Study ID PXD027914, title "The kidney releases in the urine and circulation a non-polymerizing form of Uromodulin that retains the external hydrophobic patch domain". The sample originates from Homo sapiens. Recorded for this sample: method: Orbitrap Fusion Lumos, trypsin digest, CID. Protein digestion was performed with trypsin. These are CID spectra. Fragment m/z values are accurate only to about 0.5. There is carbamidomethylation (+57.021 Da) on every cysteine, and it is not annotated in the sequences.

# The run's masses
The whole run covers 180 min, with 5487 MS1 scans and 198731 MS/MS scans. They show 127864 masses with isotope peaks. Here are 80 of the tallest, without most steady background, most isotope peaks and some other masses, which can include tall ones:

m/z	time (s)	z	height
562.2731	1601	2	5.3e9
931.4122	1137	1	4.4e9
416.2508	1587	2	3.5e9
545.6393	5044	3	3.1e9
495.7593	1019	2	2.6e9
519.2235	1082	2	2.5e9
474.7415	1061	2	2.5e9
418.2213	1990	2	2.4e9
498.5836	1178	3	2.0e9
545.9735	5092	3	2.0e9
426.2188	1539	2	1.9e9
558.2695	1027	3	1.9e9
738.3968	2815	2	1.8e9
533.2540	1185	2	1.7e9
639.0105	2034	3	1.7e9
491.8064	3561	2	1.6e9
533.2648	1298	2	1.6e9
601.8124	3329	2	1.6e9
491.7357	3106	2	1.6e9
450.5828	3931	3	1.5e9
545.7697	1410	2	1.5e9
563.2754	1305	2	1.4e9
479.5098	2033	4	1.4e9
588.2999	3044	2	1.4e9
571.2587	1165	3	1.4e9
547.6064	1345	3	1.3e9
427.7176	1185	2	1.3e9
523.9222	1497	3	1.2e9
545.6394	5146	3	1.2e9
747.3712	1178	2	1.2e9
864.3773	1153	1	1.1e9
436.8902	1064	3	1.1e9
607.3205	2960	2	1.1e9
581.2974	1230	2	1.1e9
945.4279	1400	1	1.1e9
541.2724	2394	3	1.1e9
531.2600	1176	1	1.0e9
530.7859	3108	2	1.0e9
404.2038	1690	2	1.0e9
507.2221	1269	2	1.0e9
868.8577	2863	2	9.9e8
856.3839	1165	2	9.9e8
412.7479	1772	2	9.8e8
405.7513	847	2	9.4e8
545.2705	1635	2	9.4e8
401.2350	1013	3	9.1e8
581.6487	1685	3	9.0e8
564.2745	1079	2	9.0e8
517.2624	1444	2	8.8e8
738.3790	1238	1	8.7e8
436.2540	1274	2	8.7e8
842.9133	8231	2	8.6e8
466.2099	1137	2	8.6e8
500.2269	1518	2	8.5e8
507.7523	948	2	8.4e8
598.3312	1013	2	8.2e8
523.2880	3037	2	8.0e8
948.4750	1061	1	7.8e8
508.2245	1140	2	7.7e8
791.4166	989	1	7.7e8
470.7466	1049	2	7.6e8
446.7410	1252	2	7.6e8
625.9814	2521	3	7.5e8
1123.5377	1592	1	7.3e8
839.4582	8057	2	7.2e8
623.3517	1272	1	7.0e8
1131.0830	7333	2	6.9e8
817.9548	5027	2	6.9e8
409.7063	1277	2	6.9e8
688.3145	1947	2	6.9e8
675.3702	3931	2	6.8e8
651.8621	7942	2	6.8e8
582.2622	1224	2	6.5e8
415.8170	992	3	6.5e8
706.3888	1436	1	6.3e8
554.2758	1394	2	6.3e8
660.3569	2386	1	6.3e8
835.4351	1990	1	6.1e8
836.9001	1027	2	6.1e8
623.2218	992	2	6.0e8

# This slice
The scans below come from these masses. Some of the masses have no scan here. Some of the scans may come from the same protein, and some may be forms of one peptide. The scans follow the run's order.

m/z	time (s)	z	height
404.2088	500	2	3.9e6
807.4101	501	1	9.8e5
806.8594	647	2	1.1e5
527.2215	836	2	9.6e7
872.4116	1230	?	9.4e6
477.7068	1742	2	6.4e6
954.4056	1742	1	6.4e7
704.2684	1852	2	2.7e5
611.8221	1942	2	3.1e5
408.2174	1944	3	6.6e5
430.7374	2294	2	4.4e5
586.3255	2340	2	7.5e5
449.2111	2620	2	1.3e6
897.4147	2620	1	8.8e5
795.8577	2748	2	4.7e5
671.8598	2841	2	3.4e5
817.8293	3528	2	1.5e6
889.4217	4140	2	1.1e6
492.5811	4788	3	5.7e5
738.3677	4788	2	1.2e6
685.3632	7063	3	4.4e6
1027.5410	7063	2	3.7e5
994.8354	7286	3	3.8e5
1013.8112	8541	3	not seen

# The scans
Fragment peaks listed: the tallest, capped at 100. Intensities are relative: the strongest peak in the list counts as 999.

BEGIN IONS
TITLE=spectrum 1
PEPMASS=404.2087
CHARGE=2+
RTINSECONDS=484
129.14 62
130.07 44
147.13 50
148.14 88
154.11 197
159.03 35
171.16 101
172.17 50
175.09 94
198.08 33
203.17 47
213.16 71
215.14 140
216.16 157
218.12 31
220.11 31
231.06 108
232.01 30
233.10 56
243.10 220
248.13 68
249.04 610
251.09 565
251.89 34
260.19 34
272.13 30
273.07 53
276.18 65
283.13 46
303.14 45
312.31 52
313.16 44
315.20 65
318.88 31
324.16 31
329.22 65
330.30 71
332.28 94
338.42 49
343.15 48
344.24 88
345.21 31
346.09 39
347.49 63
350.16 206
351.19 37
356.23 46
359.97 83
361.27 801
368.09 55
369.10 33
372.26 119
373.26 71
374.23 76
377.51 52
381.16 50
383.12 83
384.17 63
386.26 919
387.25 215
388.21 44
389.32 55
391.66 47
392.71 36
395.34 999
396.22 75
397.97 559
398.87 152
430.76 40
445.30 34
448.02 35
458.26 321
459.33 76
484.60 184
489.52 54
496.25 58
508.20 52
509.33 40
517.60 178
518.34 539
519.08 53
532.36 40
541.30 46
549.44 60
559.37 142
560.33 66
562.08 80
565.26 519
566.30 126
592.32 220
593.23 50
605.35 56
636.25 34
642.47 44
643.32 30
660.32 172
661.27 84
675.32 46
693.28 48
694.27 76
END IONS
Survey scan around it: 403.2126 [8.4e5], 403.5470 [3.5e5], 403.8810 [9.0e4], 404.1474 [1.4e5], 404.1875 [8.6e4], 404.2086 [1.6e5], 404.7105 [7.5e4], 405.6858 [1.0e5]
Peak identities: y1 148.14 | y2 249.04 | y3 350.16 | y5 592.32 | b2 216.16 | b4 458.26 | b5 559.37 | b6 660.32 | y2-H2O 231.06 | b2-H2O 198.08 | b5-H2O 541.30 | parent-H2O^2 395.34 | y3 iso1 351.19 | b4 iso1 459.33 | b5 iso1 560.33 | y5 iso1 593.23 | b6 iso1 661.27
Peptide: SKELTTE
Match confidence: high

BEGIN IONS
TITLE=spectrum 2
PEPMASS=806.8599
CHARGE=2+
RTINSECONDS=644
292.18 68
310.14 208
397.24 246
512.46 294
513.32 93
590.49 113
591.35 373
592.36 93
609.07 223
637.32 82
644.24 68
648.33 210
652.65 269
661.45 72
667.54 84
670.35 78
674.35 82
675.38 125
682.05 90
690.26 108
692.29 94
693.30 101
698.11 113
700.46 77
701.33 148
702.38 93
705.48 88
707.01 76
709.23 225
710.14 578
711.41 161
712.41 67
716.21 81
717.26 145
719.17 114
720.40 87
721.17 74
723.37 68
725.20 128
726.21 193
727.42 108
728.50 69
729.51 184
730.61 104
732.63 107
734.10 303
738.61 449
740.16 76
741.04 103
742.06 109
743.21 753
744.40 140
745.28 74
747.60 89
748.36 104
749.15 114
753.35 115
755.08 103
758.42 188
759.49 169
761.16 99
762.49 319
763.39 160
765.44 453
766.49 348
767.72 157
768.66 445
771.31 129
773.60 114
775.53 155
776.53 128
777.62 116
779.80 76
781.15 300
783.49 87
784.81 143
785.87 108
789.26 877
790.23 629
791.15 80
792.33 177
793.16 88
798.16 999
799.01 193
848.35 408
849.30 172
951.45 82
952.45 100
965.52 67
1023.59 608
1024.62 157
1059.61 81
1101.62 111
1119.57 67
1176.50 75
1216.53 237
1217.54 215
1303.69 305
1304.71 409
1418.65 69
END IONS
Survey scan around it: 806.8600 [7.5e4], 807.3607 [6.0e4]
Peak identities: y6 765.44 | y8 951.45 | y11 1303.69 | y12 1418.65 | y12^2 710.14 | y13^2 738.61 | b3 310.14 | b8 848.35 | b10 1101.62 | b13^2 734.10 | y6-NH3 748.36 | b3-H2O 292.18 | b6-H2O 644.24 | b7-H2O 701.33 | y3 or b4 397.24 | y10^2 or b11^2 609.07 | b11 or y10 1216.53 | parent-H2O^2 798.16 | b8 iso1 849.30
Peptide: HGN(+0.98)SHQGEPRDYSK
Match confidence: moderate
Other candidates: HGNSHQ(+0.98)GEPRDYSK (very low)
The fragments leave the site open.

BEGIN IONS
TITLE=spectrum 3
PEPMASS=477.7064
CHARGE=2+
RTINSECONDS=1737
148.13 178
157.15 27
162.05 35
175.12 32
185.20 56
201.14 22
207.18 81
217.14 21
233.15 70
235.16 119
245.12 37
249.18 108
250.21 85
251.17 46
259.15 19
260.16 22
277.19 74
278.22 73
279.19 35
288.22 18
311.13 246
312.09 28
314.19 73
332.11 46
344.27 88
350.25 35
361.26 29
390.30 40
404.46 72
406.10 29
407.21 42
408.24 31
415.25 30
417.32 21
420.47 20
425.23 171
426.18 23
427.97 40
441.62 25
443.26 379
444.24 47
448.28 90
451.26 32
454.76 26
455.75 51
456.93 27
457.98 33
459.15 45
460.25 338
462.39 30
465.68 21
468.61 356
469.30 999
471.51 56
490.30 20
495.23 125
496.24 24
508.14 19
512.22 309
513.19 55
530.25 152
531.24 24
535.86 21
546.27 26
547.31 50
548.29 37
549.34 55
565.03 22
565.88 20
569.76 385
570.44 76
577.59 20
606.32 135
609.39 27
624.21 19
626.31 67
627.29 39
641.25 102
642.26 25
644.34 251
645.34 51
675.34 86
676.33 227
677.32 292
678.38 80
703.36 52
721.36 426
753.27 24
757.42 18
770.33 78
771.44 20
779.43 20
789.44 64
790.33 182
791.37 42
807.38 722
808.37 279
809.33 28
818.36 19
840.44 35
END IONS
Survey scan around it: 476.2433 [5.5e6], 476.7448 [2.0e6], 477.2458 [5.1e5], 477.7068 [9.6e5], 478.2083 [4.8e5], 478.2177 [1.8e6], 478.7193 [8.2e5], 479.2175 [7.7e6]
Peak identities: y1 148.13 | y2 311.13 | y3 425.23 | y4 512.22 | y5 641.25 | y6 770.33 | b2 185.20 | b3 314.19 | b4 443.26 | b5 530.25 | b6 644.34 | b7 807.38 | y3-H2O 407.21 | y4-NH3 495.23 | y6-NH3 753.27 | b6-H2O 626.31 | b7-H2O 789.44 | b7-NH3 790.33 | a2 157.15 | parent-H2O^2 468.61 | y3 iso1 426.18 | b4 iso1 444.24 | y4-NH3 iso1 496.24 | y4 iso1 513.19 | b5 iso1 531.24 | y5 iso1 642.26 | b6 iso1 645.34 | y6 iso1 771.44 | b7-NH3 iso1 791.37 | b7 iso1 808.37
Peptide: ALEESNYE
Match confidence: very high

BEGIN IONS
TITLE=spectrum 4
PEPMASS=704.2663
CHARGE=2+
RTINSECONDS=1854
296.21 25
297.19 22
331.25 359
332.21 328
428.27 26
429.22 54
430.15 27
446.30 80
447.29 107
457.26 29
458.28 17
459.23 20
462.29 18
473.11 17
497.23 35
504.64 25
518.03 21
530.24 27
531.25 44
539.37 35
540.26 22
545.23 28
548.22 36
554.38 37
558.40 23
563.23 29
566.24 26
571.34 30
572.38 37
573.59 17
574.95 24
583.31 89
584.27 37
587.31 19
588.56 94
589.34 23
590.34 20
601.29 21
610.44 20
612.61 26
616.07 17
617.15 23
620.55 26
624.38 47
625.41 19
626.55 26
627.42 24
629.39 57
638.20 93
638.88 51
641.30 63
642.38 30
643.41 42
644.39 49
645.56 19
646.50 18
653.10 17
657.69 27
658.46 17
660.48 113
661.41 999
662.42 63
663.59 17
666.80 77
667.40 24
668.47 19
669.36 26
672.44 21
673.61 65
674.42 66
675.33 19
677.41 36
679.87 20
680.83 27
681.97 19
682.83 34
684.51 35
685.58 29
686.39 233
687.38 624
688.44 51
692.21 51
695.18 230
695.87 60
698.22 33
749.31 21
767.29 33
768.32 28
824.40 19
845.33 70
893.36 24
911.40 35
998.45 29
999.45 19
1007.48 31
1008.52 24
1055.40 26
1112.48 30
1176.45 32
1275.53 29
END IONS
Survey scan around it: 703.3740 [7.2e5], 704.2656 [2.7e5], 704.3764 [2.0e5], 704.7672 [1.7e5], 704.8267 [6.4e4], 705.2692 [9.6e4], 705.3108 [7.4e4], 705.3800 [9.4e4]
Peak identities: y3 296.21 | y6 497.23 | y8 641.30 | y9 698.22 | y10 845.33 | y14 1176.45 | b7 563.23 | b9 767.29 | b11 911.40 | b12 998.45 | b13 1055.40 | b14 1112.48 | b15 1275.53 | y7-H2O 566.24 | b7-H2O 545.23 | b8-H2O 692.21 | b9-H2O 749.31 | b11-H2O 893.36 | parent-H2O^2 695.18 | y8 iso1 642.38 | b12 iso1 999.45
Peptide: GSSGGGCFGGSSGGYGG
Match confidence: high

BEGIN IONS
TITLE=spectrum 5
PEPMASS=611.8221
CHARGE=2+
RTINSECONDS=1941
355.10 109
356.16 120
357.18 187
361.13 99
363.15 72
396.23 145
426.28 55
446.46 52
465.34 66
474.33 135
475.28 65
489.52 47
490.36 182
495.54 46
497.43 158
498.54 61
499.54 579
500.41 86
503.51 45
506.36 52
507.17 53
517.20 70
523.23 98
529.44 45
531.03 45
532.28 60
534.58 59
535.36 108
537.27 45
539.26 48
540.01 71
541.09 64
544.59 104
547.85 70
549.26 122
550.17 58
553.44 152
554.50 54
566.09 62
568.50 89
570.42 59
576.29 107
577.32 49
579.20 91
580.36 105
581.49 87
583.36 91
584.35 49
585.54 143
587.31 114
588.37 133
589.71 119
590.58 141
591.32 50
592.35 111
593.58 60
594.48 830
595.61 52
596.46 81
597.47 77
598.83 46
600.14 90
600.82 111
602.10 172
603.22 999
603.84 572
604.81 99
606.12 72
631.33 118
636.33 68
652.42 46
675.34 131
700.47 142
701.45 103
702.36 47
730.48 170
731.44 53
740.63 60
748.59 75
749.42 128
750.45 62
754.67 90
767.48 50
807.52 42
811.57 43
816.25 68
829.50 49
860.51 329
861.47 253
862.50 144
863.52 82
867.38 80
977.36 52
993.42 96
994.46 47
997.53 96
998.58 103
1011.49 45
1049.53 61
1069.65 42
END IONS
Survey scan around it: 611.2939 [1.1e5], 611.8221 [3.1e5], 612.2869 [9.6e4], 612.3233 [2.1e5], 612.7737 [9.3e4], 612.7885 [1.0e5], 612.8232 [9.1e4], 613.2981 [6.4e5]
Peak identities: y3 361.13 | y4 474.33 | y5 587.31 | y6 700.47 | y7 860.51 | y8 997.53 | y8^2 499.54 | y10^2 583.36 | b4 363.15 | b5 523.23 | b6 636.33 | b7 749.42 | parent-H2O^2 603.22 | b7 iso1 750.45
Peptide: GPAHCLLLGER
Match confidence: very high

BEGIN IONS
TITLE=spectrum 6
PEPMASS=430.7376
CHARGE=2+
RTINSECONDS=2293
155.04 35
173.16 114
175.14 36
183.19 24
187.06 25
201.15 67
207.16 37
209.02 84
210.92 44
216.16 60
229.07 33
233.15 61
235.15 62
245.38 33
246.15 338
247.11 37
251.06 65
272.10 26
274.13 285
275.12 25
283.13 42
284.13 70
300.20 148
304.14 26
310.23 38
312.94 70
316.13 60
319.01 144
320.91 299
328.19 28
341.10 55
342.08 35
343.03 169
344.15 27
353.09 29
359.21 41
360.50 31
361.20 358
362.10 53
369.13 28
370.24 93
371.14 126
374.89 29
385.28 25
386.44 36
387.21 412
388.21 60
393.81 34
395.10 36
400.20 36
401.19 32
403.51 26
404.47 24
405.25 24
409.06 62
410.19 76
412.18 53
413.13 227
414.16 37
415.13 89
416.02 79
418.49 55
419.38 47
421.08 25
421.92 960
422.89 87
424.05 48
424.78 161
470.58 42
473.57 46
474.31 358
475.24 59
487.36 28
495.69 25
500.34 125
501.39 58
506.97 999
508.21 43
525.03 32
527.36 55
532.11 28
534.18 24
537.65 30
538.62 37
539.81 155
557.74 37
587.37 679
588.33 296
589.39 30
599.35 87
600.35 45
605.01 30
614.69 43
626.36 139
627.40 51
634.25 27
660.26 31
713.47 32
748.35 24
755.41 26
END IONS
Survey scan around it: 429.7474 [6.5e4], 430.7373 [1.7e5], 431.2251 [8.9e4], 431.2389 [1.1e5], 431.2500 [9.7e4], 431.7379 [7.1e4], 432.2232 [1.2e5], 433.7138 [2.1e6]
Compared with scan 5, this peptide measures about 362.17 Da lighter. The peaks in common include scan 5's y3, y4 and y5. Shifted by that mass: scan 5's b6 to 274.13 (b2 here), b7 to 387.21 (b3 here).
Peak identities: y1 175.14 | y2 304.14 | y3 361.20 | y4 474.31 | y5 587.37 | b2 274.13 | b3 387.21 | b4 500.34 | b3-NH3 370.24 | a2 246.15 | a3 359.21 | parent-H2O^2 421.92 | y3 iso1 362.10 | b3 iso1 388.21 | y4 iso1 475.24 | y5 iso1 588.33
Peptide: CLLLGER
Match confidence: high

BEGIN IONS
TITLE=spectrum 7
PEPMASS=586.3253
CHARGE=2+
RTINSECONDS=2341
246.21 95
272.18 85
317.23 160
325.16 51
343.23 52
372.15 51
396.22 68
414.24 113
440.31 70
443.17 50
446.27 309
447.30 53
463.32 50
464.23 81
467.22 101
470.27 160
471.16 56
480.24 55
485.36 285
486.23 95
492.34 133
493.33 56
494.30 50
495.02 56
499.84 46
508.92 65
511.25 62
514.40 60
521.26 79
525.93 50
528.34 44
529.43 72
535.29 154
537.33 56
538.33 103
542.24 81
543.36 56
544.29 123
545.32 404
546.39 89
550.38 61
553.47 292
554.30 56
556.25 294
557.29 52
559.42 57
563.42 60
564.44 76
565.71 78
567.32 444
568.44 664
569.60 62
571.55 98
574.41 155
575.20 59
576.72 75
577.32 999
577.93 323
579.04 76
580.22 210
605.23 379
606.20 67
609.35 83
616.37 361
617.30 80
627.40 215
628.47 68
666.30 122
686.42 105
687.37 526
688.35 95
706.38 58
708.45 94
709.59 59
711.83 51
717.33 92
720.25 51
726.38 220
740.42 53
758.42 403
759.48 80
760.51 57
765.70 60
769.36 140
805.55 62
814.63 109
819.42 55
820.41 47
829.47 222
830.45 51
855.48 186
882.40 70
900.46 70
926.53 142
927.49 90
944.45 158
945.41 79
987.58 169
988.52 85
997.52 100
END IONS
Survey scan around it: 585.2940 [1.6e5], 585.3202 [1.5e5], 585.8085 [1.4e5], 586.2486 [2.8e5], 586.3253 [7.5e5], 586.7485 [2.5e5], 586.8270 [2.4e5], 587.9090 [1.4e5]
Peak identities: y2 246.21 | y3 317.23 | y4 446.27 | y5 545.32 | y6 616.37 | y7 687.37 | y8 758.42 | y9 829.47 | y10 900.46 | y11 987.58 | b3 272.18 | b4 343.23 | b5 414.24 | b6 485.36 | b7 556.25 | b8 627.40 | b9 726.38 | b10 855.48 | b11 926.53 | b12 997.52 | y8-H2O 740.42 | y10-H2O 882.40 | b4-H2O 325.16 | b5-H2O 396.22 | b6-H2O 467.22 | b7-H2O 538.33 | b8-H2O 609.35 | b9-H2O 708.45 | parent-H2O^2 577.32 | y4 iso1 447.30 | b6 iso1 486.23 | y5 iso1 546.39 | b7 iso1 557.29 | y6 iso1 617.30 | b8 iso1 628.47 | y7 iso1 688.35 | y8 iso1 759.48 | y9 iso1 830.45 | b11 iso1 927.49 | y11 iso1 988.52
Peptide: IASAAAAAVEAAR
Match confidence: very high

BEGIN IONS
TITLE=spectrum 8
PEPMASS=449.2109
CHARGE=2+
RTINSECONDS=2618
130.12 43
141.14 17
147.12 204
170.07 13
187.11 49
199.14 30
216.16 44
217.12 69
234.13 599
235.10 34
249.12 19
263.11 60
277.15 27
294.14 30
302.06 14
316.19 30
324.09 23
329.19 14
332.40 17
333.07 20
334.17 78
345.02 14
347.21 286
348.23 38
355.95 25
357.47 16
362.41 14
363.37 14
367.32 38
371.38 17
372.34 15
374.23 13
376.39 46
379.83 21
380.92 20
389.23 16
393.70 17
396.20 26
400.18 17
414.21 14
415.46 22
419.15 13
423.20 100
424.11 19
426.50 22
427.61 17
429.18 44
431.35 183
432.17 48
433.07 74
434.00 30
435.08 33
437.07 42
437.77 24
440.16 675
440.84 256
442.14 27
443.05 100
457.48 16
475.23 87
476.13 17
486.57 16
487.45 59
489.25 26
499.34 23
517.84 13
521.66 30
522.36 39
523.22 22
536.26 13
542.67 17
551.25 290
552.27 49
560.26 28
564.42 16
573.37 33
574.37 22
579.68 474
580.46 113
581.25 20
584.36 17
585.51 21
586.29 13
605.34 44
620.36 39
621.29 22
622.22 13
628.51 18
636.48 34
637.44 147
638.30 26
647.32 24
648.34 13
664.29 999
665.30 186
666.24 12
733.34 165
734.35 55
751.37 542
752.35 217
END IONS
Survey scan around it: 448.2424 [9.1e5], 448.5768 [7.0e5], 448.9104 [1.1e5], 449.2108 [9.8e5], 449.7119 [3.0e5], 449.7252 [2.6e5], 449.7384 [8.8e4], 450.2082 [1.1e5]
Peak identities: y1 147.12 | y2 234.13 | y3 347.21 | y4 475.23 | b2 324.09 | b3 423.20 | b4 551.25 | b5 664.29 | b6 751.37 | y1-NH3 130.12 | y2-H2O 216.16 | y2-NH3 217.12 | b5-NH3 647.32 | b6-H2O 733.34 | parent-H2O^2 440.16 | b3 iso1 424.11 | y4 iso1 476.13 | b4 iso1 552.27 | b5-NH3 iso1 648.34 | b5 iso1 665.30 | b6 iso1 752.35
Peptide: YCVQLSQ
Match confidence: very high

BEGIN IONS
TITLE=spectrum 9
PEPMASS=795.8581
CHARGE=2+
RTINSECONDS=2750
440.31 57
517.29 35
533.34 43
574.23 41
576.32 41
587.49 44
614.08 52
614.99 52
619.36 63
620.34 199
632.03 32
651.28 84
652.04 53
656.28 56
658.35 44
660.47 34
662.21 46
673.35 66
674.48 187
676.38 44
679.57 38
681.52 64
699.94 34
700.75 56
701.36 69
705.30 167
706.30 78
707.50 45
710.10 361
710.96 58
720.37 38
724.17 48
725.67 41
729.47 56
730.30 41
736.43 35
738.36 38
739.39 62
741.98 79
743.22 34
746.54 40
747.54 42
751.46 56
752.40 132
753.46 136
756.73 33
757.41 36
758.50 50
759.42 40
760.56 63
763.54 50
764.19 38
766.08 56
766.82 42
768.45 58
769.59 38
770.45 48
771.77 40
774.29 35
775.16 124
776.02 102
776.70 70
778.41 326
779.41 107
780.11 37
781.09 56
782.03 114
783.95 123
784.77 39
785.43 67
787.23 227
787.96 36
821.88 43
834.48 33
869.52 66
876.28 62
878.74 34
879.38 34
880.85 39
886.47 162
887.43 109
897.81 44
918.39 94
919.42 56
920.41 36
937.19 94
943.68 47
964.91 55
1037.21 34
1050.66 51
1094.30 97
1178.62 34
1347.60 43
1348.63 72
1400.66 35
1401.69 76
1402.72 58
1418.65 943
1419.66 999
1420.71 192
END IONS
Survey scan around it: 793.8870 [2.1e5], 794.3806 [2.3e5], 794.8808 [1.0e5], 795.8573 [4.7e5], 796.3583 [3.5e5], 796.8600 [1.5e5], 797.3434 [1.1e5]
Peak identities: y6 576.32 | y7 705.30 | y9 918.39 | b6 574.23 | b7 673.35 | b9 886.47 | b13 1347.60 | b14 1418.65 | b7-NH3 656.28 | b14-H2O 1400.66 | b14-NH3 1401.69 | y7 iso1 706.30 | b9 iso1 887.43 | y9 iso1 919.42 | b14-NH3 iso1 1402.72 | b14 iso1 1419.66
Peptide: NVSTGDVNVEM(+15.99)NAAPG
Match confidence: high

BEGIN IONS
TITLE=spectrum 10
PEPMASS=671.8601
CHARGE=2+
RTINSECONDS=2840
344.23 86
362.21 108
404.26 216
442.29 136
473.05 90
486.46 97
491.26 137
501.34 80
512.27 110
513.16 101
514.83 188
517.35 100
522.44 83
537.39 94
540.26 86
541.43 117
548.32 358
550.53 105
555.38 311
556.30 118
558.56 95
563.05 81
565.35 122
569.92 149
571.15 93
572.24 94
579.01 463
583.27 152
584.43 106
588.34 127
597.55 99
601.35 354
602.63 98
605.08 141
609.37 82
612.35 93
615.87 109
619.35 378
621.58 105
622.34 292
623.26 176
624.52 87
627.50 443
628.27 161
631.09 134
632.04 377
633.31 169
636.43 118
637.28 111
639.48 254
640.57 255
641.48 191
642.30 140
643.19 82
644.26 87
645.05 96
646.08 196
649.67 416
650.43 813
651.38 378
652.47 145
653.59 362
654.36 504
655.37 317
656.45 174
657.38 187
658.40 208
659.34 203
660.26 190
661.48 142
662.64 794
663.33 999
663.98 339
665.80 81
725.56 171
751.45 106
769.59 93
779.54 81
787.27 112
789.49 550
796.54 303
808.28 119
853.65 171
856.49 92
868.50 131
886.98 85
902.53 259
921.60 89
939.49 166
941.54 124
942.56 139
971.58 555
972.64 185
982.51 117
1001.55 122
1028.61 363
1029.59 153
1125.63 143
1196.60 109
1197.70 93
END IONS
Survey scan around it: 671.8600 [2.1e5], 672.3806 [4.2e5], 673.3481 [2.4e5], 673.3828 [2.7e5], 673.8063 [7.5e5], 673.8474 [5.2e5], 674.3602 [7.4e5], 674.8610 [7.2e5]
Peak identities: y3 404.26 | y4 517.35 | y5 588.34 | y9 971.58 | y10 1028.61 | y11^2 550.53 | y12^2 579.01 | b11 939.49 | b12 1125.63 | b13 1196.60 | b11-H2O 921.60 | a5 344.23 | parent-H2O^2 663.33 | y9 iso1 972.64 | y10 iso1 1029.59 | b13 iso1 1197.70
Peptide: VSGAGPSQAALWAK
Match confidence: very high

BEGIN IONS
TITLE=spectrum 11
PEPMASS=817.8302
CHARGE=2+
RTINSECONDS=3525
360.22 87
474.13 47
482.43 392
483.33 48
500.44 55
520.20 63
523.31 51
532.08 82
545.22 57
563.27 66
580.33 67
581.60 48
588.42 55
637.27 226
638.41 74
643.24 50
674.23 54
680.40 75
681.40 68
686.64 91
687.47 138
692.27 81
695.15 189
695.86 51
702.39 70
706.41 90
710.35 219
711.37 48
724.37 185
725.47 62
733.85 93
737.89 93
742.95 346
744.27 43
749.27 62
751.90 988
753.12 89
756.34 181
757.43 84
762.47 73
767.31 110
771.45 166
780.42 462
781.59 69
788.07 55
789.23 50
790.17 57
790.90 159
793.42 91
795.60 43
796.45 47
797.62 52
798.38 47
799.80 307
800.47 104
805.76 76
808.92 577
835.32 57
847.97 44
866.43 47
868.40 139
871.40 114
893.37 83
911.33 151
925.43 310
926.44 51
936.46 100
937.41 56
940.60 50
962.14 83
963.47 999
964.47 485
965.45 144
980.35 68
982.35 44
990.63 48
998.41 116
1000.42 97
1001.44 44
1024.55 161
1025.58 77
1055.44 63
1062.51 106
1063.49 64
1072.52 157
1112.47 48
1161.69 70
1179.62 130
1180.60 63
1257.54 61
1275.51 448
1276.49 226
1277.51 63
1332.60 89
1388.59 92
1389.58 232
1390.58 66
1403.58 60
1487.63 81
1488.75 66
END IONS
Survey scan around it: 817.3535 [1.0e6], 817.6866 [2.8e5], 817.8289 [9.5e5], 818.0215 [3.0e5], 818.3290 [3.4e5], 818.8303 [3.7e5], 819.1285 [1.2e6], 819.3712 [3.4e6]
Compared with scan 4, the neutral mass is about 227.13 Da heavier. The peaks in common include scan 4's b7, b9, b11, b12, b13, b14 and b15. Moved by the same mass: that scan's y3 to 523.31 (y6 here), y6 to 724.37 (y9 here), y8 to 868.40 (y11 here), y9 to 925.43 (y12 here), y10 to 1072.52 (y13 here).
Peak identities: y5 360.22 | y6 523.31 | y7 580.33 | y8 637.27 | y9 724.37 | y11 868.40 | y12 925.43 | y13 1072.52 | y17 1403.58 | b7 563.27 | b8 710.35 | b9 767.31 | b11 911.33 | b12 998.41 | b13 1055.44 | b14 1112.47 | b15 1275.51 | b16 1332.60 | b17 1389.58 | y9-H2O 706.41 | y10-H2O 793.42 | b7-H2O 545.22 | b8-H2O 692.27 | b9-H2O 749.27 | b11-H2O 893.37 | b12-H2O 980.35 | b15-H2O 1257.54 | parent-H2O^2 808.92 | y8 iso1 638.41 | b8 iso1 711.37 | y9 iso1 725.47 | y12 iso1 926.44 | b15 iso1 1276.49 | b17 iso1 1390.58
Peptide: GSSGGGCFGGSSGGYGGLGG
Match confidence: very high

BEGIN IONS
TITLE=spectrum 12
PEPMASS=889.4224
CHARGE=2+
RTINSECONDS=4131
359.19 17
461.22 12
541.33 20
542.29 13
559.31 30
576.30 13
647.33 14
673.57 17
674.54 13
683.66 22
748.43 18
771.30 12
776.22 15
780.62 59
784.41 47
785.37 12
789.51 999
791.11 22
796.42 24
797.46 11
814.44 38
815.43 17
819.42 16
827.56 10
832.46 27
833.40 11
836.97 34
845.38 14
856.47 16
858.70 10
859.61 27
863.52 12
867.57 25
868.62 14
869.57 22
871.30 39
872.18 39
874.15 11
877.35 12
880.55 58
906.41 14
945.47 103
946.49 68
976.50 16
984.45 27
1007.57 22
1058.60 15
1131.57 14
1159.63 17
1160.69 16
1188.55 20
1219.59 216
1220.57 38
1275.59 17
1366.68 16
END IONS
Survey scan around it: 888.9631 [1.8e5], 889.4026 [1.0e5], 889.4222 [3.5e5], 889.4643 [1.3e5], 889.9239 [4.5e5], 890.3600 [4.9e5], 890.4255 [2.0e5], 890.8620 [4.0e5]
Peak identities: y6 576.30 | y8 748.43 | y11 1007.57 | y13 1219.59 | y16^2 789.51 | b11 1131.57 | y17-H2O^2 836.97 | b5-H2O 541.33 | parent-H2O^2 880.55 | y13 iso1 1220.57
Peptide: SLPNFPN(+0.98)TSATAN(+0.98)ATGGR
Match confidence: very high

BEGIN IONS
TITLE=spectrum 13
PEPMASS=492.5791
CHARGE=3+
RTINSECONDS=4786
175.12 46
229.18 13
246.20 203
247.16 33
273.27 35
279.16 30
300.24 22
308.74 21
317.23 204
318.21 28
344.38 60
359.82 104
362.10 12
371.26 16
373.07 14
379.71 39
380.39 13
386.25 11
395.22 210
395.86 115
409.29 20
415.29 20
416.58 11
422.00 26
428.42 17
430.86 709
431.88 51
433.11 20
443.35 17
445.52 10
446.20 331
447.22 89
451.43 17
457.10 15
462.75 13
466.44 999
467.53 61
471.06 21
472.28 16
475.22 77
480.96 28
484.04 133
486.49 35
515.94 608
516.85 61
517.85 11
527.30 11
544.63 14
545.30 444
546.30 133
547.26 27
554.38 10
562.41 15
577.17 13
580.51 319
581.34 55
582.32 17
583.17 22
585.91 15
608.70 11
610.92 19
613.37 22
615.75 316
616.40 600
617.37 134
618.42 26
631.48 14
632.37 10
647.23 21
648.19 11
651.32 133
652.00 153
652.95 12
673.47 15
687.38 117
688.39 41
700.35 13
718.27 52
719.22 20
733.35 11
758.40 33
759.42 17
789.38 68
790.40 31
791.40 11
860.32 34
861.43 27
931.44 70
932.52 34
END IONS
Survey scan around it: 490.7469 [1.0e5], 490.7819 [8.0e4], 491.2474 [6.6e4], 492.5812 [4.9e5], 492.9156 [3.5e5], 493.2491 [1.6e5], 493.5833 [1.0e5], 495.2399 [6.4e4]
Against scan 7, this peptide measures about 304.08 Da heavier. The peaks in common include scan 7's y2, y3, y4, y5, y6, y7 and y8. Shifted by that mass: scan 7's b4 to 647.23 (b7 here), b5 to 718.27 (b8 here), b6 to 789.38 (b9 here), b7 to 860.32 (b10 here), b8 to 931.44 (b11 here).
Peak identities: y1 175.12 | y2 246.20 | y3 317.23 | y4 446.20 | y5 545.30 | y5^2 273.27 | y6 616.40 | y6^2 308.74 | y7 687.38 | y8 758.40 | y8^2 379.71 | b7 647.23 | b8 718.27 | b8^2 359.82 | b9 789.38 | b9^2 395.22 | b10 860.32 | b10^2 430.86 | b11 931.44 | b11^2 466.44 | b12^2 515.94 | b13^2 580.51 | b14^2 615.75 | b15^2 651.32 | y4 iso1 447.22 | y5 iso1 546.30 | y6 iso1 617.37 | b7 iso1 648.19 | y7 iso1 688.39 | b8 iso1 719.22 | y8 iso1 759.42 | b9 iso1 790.40 | b11 iso1 932.52
Peptide: CSGIASAAAAAVEAAR
Match confidence: very high

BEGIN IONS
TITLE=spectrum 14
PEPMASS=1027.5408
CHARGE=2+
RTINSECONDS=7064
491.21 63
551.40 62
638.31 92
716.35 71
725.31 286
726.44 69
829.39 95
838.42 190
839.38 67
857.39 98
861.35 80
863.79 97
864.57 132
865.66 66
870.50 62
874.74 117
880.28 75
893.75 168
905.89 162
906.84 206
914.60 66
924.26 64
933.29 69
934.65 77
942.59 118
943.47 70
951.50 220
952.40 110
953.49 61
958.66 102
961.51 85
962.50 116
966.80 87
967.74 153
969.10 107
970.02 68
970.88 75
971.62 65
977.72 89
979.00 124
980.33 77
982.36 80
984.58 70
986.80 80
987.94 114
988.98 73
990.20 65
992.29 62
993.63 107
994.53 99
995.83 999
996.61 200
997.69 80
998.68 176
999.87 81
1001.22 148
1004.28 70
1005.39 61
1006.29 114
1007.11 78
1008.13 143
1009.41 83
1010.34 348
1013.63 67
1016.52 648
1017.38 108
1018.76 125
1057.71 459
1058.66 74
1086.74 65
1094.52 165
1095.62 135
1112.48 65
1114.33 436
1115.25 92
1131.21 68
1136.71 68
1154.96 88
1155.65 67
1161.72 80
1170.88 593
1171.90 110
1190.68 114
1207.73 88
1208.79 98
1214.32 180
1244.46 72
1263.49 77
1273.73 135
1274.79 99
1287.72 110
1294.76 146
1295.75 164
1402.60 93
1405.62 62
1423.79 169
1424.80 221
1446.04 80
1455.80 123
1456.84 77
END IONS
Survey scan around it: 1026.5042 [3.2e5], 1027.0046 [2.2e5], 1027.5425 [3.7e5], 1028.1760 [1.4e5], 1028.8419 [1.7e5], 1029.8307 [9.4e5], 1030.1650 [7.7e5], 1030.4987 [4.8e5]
Peak identities: y4 551.40 | y7 864.57 | y8 993.63 | y9 1094.52 | y10 1207.73 | y11 1294.76 | y12 1423.79 | y12-H2O 1405.62 | b7-H2O 829.39 | b10 or y10-NH3 1190.68 | parent-H2O^2 1018.76 | y7 iso1 865.66 | y9 iso1 1095.62
Peptide: LEM(+15.99)QIESLTEELAYLKK
Match confidence: high

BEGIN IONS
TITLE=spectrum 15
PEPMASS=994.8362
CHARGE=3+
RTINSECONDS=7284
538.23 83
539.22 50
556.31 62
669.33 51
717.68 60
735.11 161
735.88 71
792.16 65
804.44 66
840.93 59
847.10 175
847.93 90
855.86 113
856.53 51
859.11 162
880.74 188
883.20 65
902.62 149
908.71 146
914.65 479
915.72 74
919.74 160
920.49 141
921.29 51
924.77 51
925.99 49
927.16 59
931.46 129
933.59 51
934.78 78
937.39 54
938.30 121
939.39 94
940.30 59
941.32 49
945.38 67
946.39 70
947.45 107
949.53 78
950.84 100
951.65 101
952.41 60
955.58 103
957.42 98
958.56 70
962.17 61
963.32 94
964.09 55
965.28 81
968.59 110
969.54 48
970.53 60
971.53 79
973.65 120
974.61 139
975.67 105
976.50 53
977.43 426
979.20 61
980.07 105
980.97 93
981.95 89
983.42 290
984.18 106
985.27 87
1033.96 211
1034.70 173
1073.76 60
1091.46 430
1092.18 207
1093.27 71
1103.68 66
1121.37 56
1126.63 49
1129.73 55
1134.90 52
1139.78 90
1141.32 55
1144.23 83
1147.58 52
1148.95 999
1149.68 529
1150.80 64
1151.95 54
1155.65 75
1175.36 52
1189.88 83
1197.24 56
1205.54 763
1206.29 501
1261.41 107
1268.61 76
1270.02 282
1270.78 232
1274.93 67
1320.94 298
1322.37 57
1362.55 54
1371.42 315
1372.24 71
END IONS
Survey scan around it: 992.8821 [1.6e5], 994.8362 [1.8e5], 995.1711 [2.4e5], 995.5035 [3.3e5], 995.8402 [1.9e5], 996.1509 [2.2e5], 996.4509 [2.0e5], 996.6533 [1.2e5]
Peak identities: y12^2 735.11 | y14^2 855.86 | y15^2 920.49 | y16^2 977.43 | y18^2 1091.46 | y19^2 1148.95 | y22^3 880.74 | b6-H2O 669.33 | y21^3 or y14-H2O^2 847.10 | b18^2 or y17^2 1033.96 | b21^2 or y20^2 1205.54 | b22^2 or y21^2 1270.02
Peptide: ELTTEIDNNIEQ(+0.98)ISSYKSEITELRR
Match confidence: very low
Other candidates: ELTTEIDNN(+0.98)IEQISSYKSEITELRR (very low); ELTTEIDN(+0.98)NIEQISSYKSEITELRR (very low)
The fragments leave the site open.

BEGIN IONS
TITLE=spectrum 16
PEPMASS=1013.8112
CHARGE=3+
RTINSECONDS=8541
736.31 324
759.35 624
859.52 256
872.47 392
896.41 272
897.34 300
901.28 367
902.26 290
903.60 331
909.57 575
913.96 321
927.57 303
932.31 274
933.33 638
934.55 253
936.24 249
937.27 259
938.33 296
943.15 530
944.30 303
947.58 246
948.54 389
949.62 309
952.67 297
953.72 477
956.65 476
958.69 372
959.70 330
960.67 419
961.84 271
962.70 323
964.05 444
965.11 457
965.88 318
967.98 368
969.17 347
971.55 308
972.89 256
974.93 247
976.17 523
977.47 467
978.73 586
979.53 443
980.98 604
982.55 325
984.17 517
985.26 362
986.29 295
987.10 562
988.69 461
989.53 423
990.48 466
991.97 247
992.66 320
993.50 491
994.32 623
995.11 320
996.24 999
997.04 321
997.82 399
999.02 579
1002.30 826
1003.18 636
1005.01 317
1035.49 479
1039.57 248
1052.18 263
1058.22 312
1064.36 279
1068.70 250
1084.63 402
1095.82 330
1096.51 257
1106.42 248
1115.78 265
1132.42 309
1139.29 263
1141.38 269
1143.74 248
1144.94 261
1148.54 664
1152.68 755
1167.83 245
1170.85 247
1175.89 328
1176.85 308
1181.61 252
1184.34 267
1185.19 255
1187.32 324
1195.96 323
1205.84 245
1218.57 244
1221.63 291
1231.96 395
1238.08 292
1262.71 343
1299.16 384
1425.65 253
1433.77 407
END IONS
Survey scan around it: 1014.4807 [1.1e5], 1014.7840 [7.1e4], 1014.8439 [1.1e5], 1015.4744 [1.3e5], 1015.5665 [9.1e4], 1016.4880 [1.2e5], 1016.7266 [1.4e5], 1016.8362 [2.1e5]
Peak identities: y7 872.47 | y8 1035.49 | y9 1221.63 | b15^2 859.52 | b18^2 1084.63 | y6 or b7 759.35 | y18^2 or b19^2 1141.38
Peptide: CVVVDVSQDDPEVQFTWYINNEQVR
Match confidence: moderate

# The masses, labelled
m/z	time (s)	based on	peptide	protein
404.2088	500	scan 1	SKELTTE	KRT10 (or a close relative), a contaminant
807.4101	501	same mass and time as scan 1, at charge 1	SKELTTE	KRT10 (or a close relative), a contaminant
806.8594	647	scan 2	HGN(+0.98)SHQGEPRDYSK (site uncertain)	KRT10 (or a close relative), a contaminant
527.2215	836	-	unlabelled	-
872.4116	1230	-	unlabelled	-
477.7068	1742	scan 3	ALEESNYE	KRT10 (or a close relative), a contaminant
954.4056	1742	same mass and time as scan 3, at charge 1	ALEESNYE	KRT10 (or a close relative), a contaminant
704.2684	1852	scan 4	GSSGGGCFGGSSGGYGG	KRT10 (or a close relative), a contaminant
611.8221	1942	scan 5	GPAHCLLLGER	QPRT
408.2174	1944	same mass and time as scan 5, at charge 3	GPAHCLLLGER	QPRT
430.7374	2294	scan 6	CLLLGER	QPRT
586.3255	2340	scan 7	IASAAAAAVEAAR	QPRT
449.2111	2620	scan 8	YCVQLSQ	KRT10 (or a close relative), a contaminant
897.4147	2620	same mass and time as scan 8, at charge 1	YCVQLSQ	KRT10 (or a close relative), a contaminant
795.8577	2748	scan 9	NVSTGDVNVEM(+15.99)NAAPG	KRT10 (or a close relative), a contaminant
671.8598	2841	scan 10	VSGAGPSQAALWAK	QPRT
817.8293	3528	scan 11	GSSGGGCFGGSSGGYGGLGG	KRT10 (or a close relative), a contaminant
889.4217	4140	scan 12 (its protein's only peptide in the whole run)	SLPNFPN(+0.98)TSATAN(+0.98)ATGGR	PI16 (rests on one peptide)
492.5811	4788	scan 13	CSGIASAAAAAVEAAR	QPRT
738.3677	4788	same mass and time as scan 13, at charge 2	CSGIASAAAAAVEAAR	QPRT
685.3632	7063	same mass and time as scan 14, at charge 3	LEM(+15.99)QIESLTEELAYLKK	KRT10 (or a close relative), a contaminant
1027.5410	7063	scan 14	LEM(+15.99)QIESLTEELAYLKK	KRT10 (or a close relative), a contaminant
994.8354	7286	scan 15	ELTTEIDNNIEQ(+0.98)ISSYKSEITELRR (only a guess)	KRT10 (or a close relative), a contaminant, if the peptide is right
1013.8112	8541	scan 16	CVVVDVSQDDPEVQFTWYINNEQVR (uncertain)	-

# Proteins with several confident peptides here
- Scans 1, 2, 3, 4, 8, 9, 11 and 14: 8 peptides of Keratin, type I cytoskeletal 10 (KRT10, P13645), a common contaminant. These scans cover residues 60-79, 166-173, 185-198, 269-285, 296-311, 344-350 and 400-406 of its 584 residues. 1 of the peptides could also come from a close relative. Scan 15 may belong here too.
- Scans 5, 6, 7, 10 and 13: 5 peptides of Nicotinate-nucleotide pyrophosphorylase [carboxylating] (QPRT, Q15274). These scans cover residues 36-49, 92-102 and 111-126 of its 297 residues.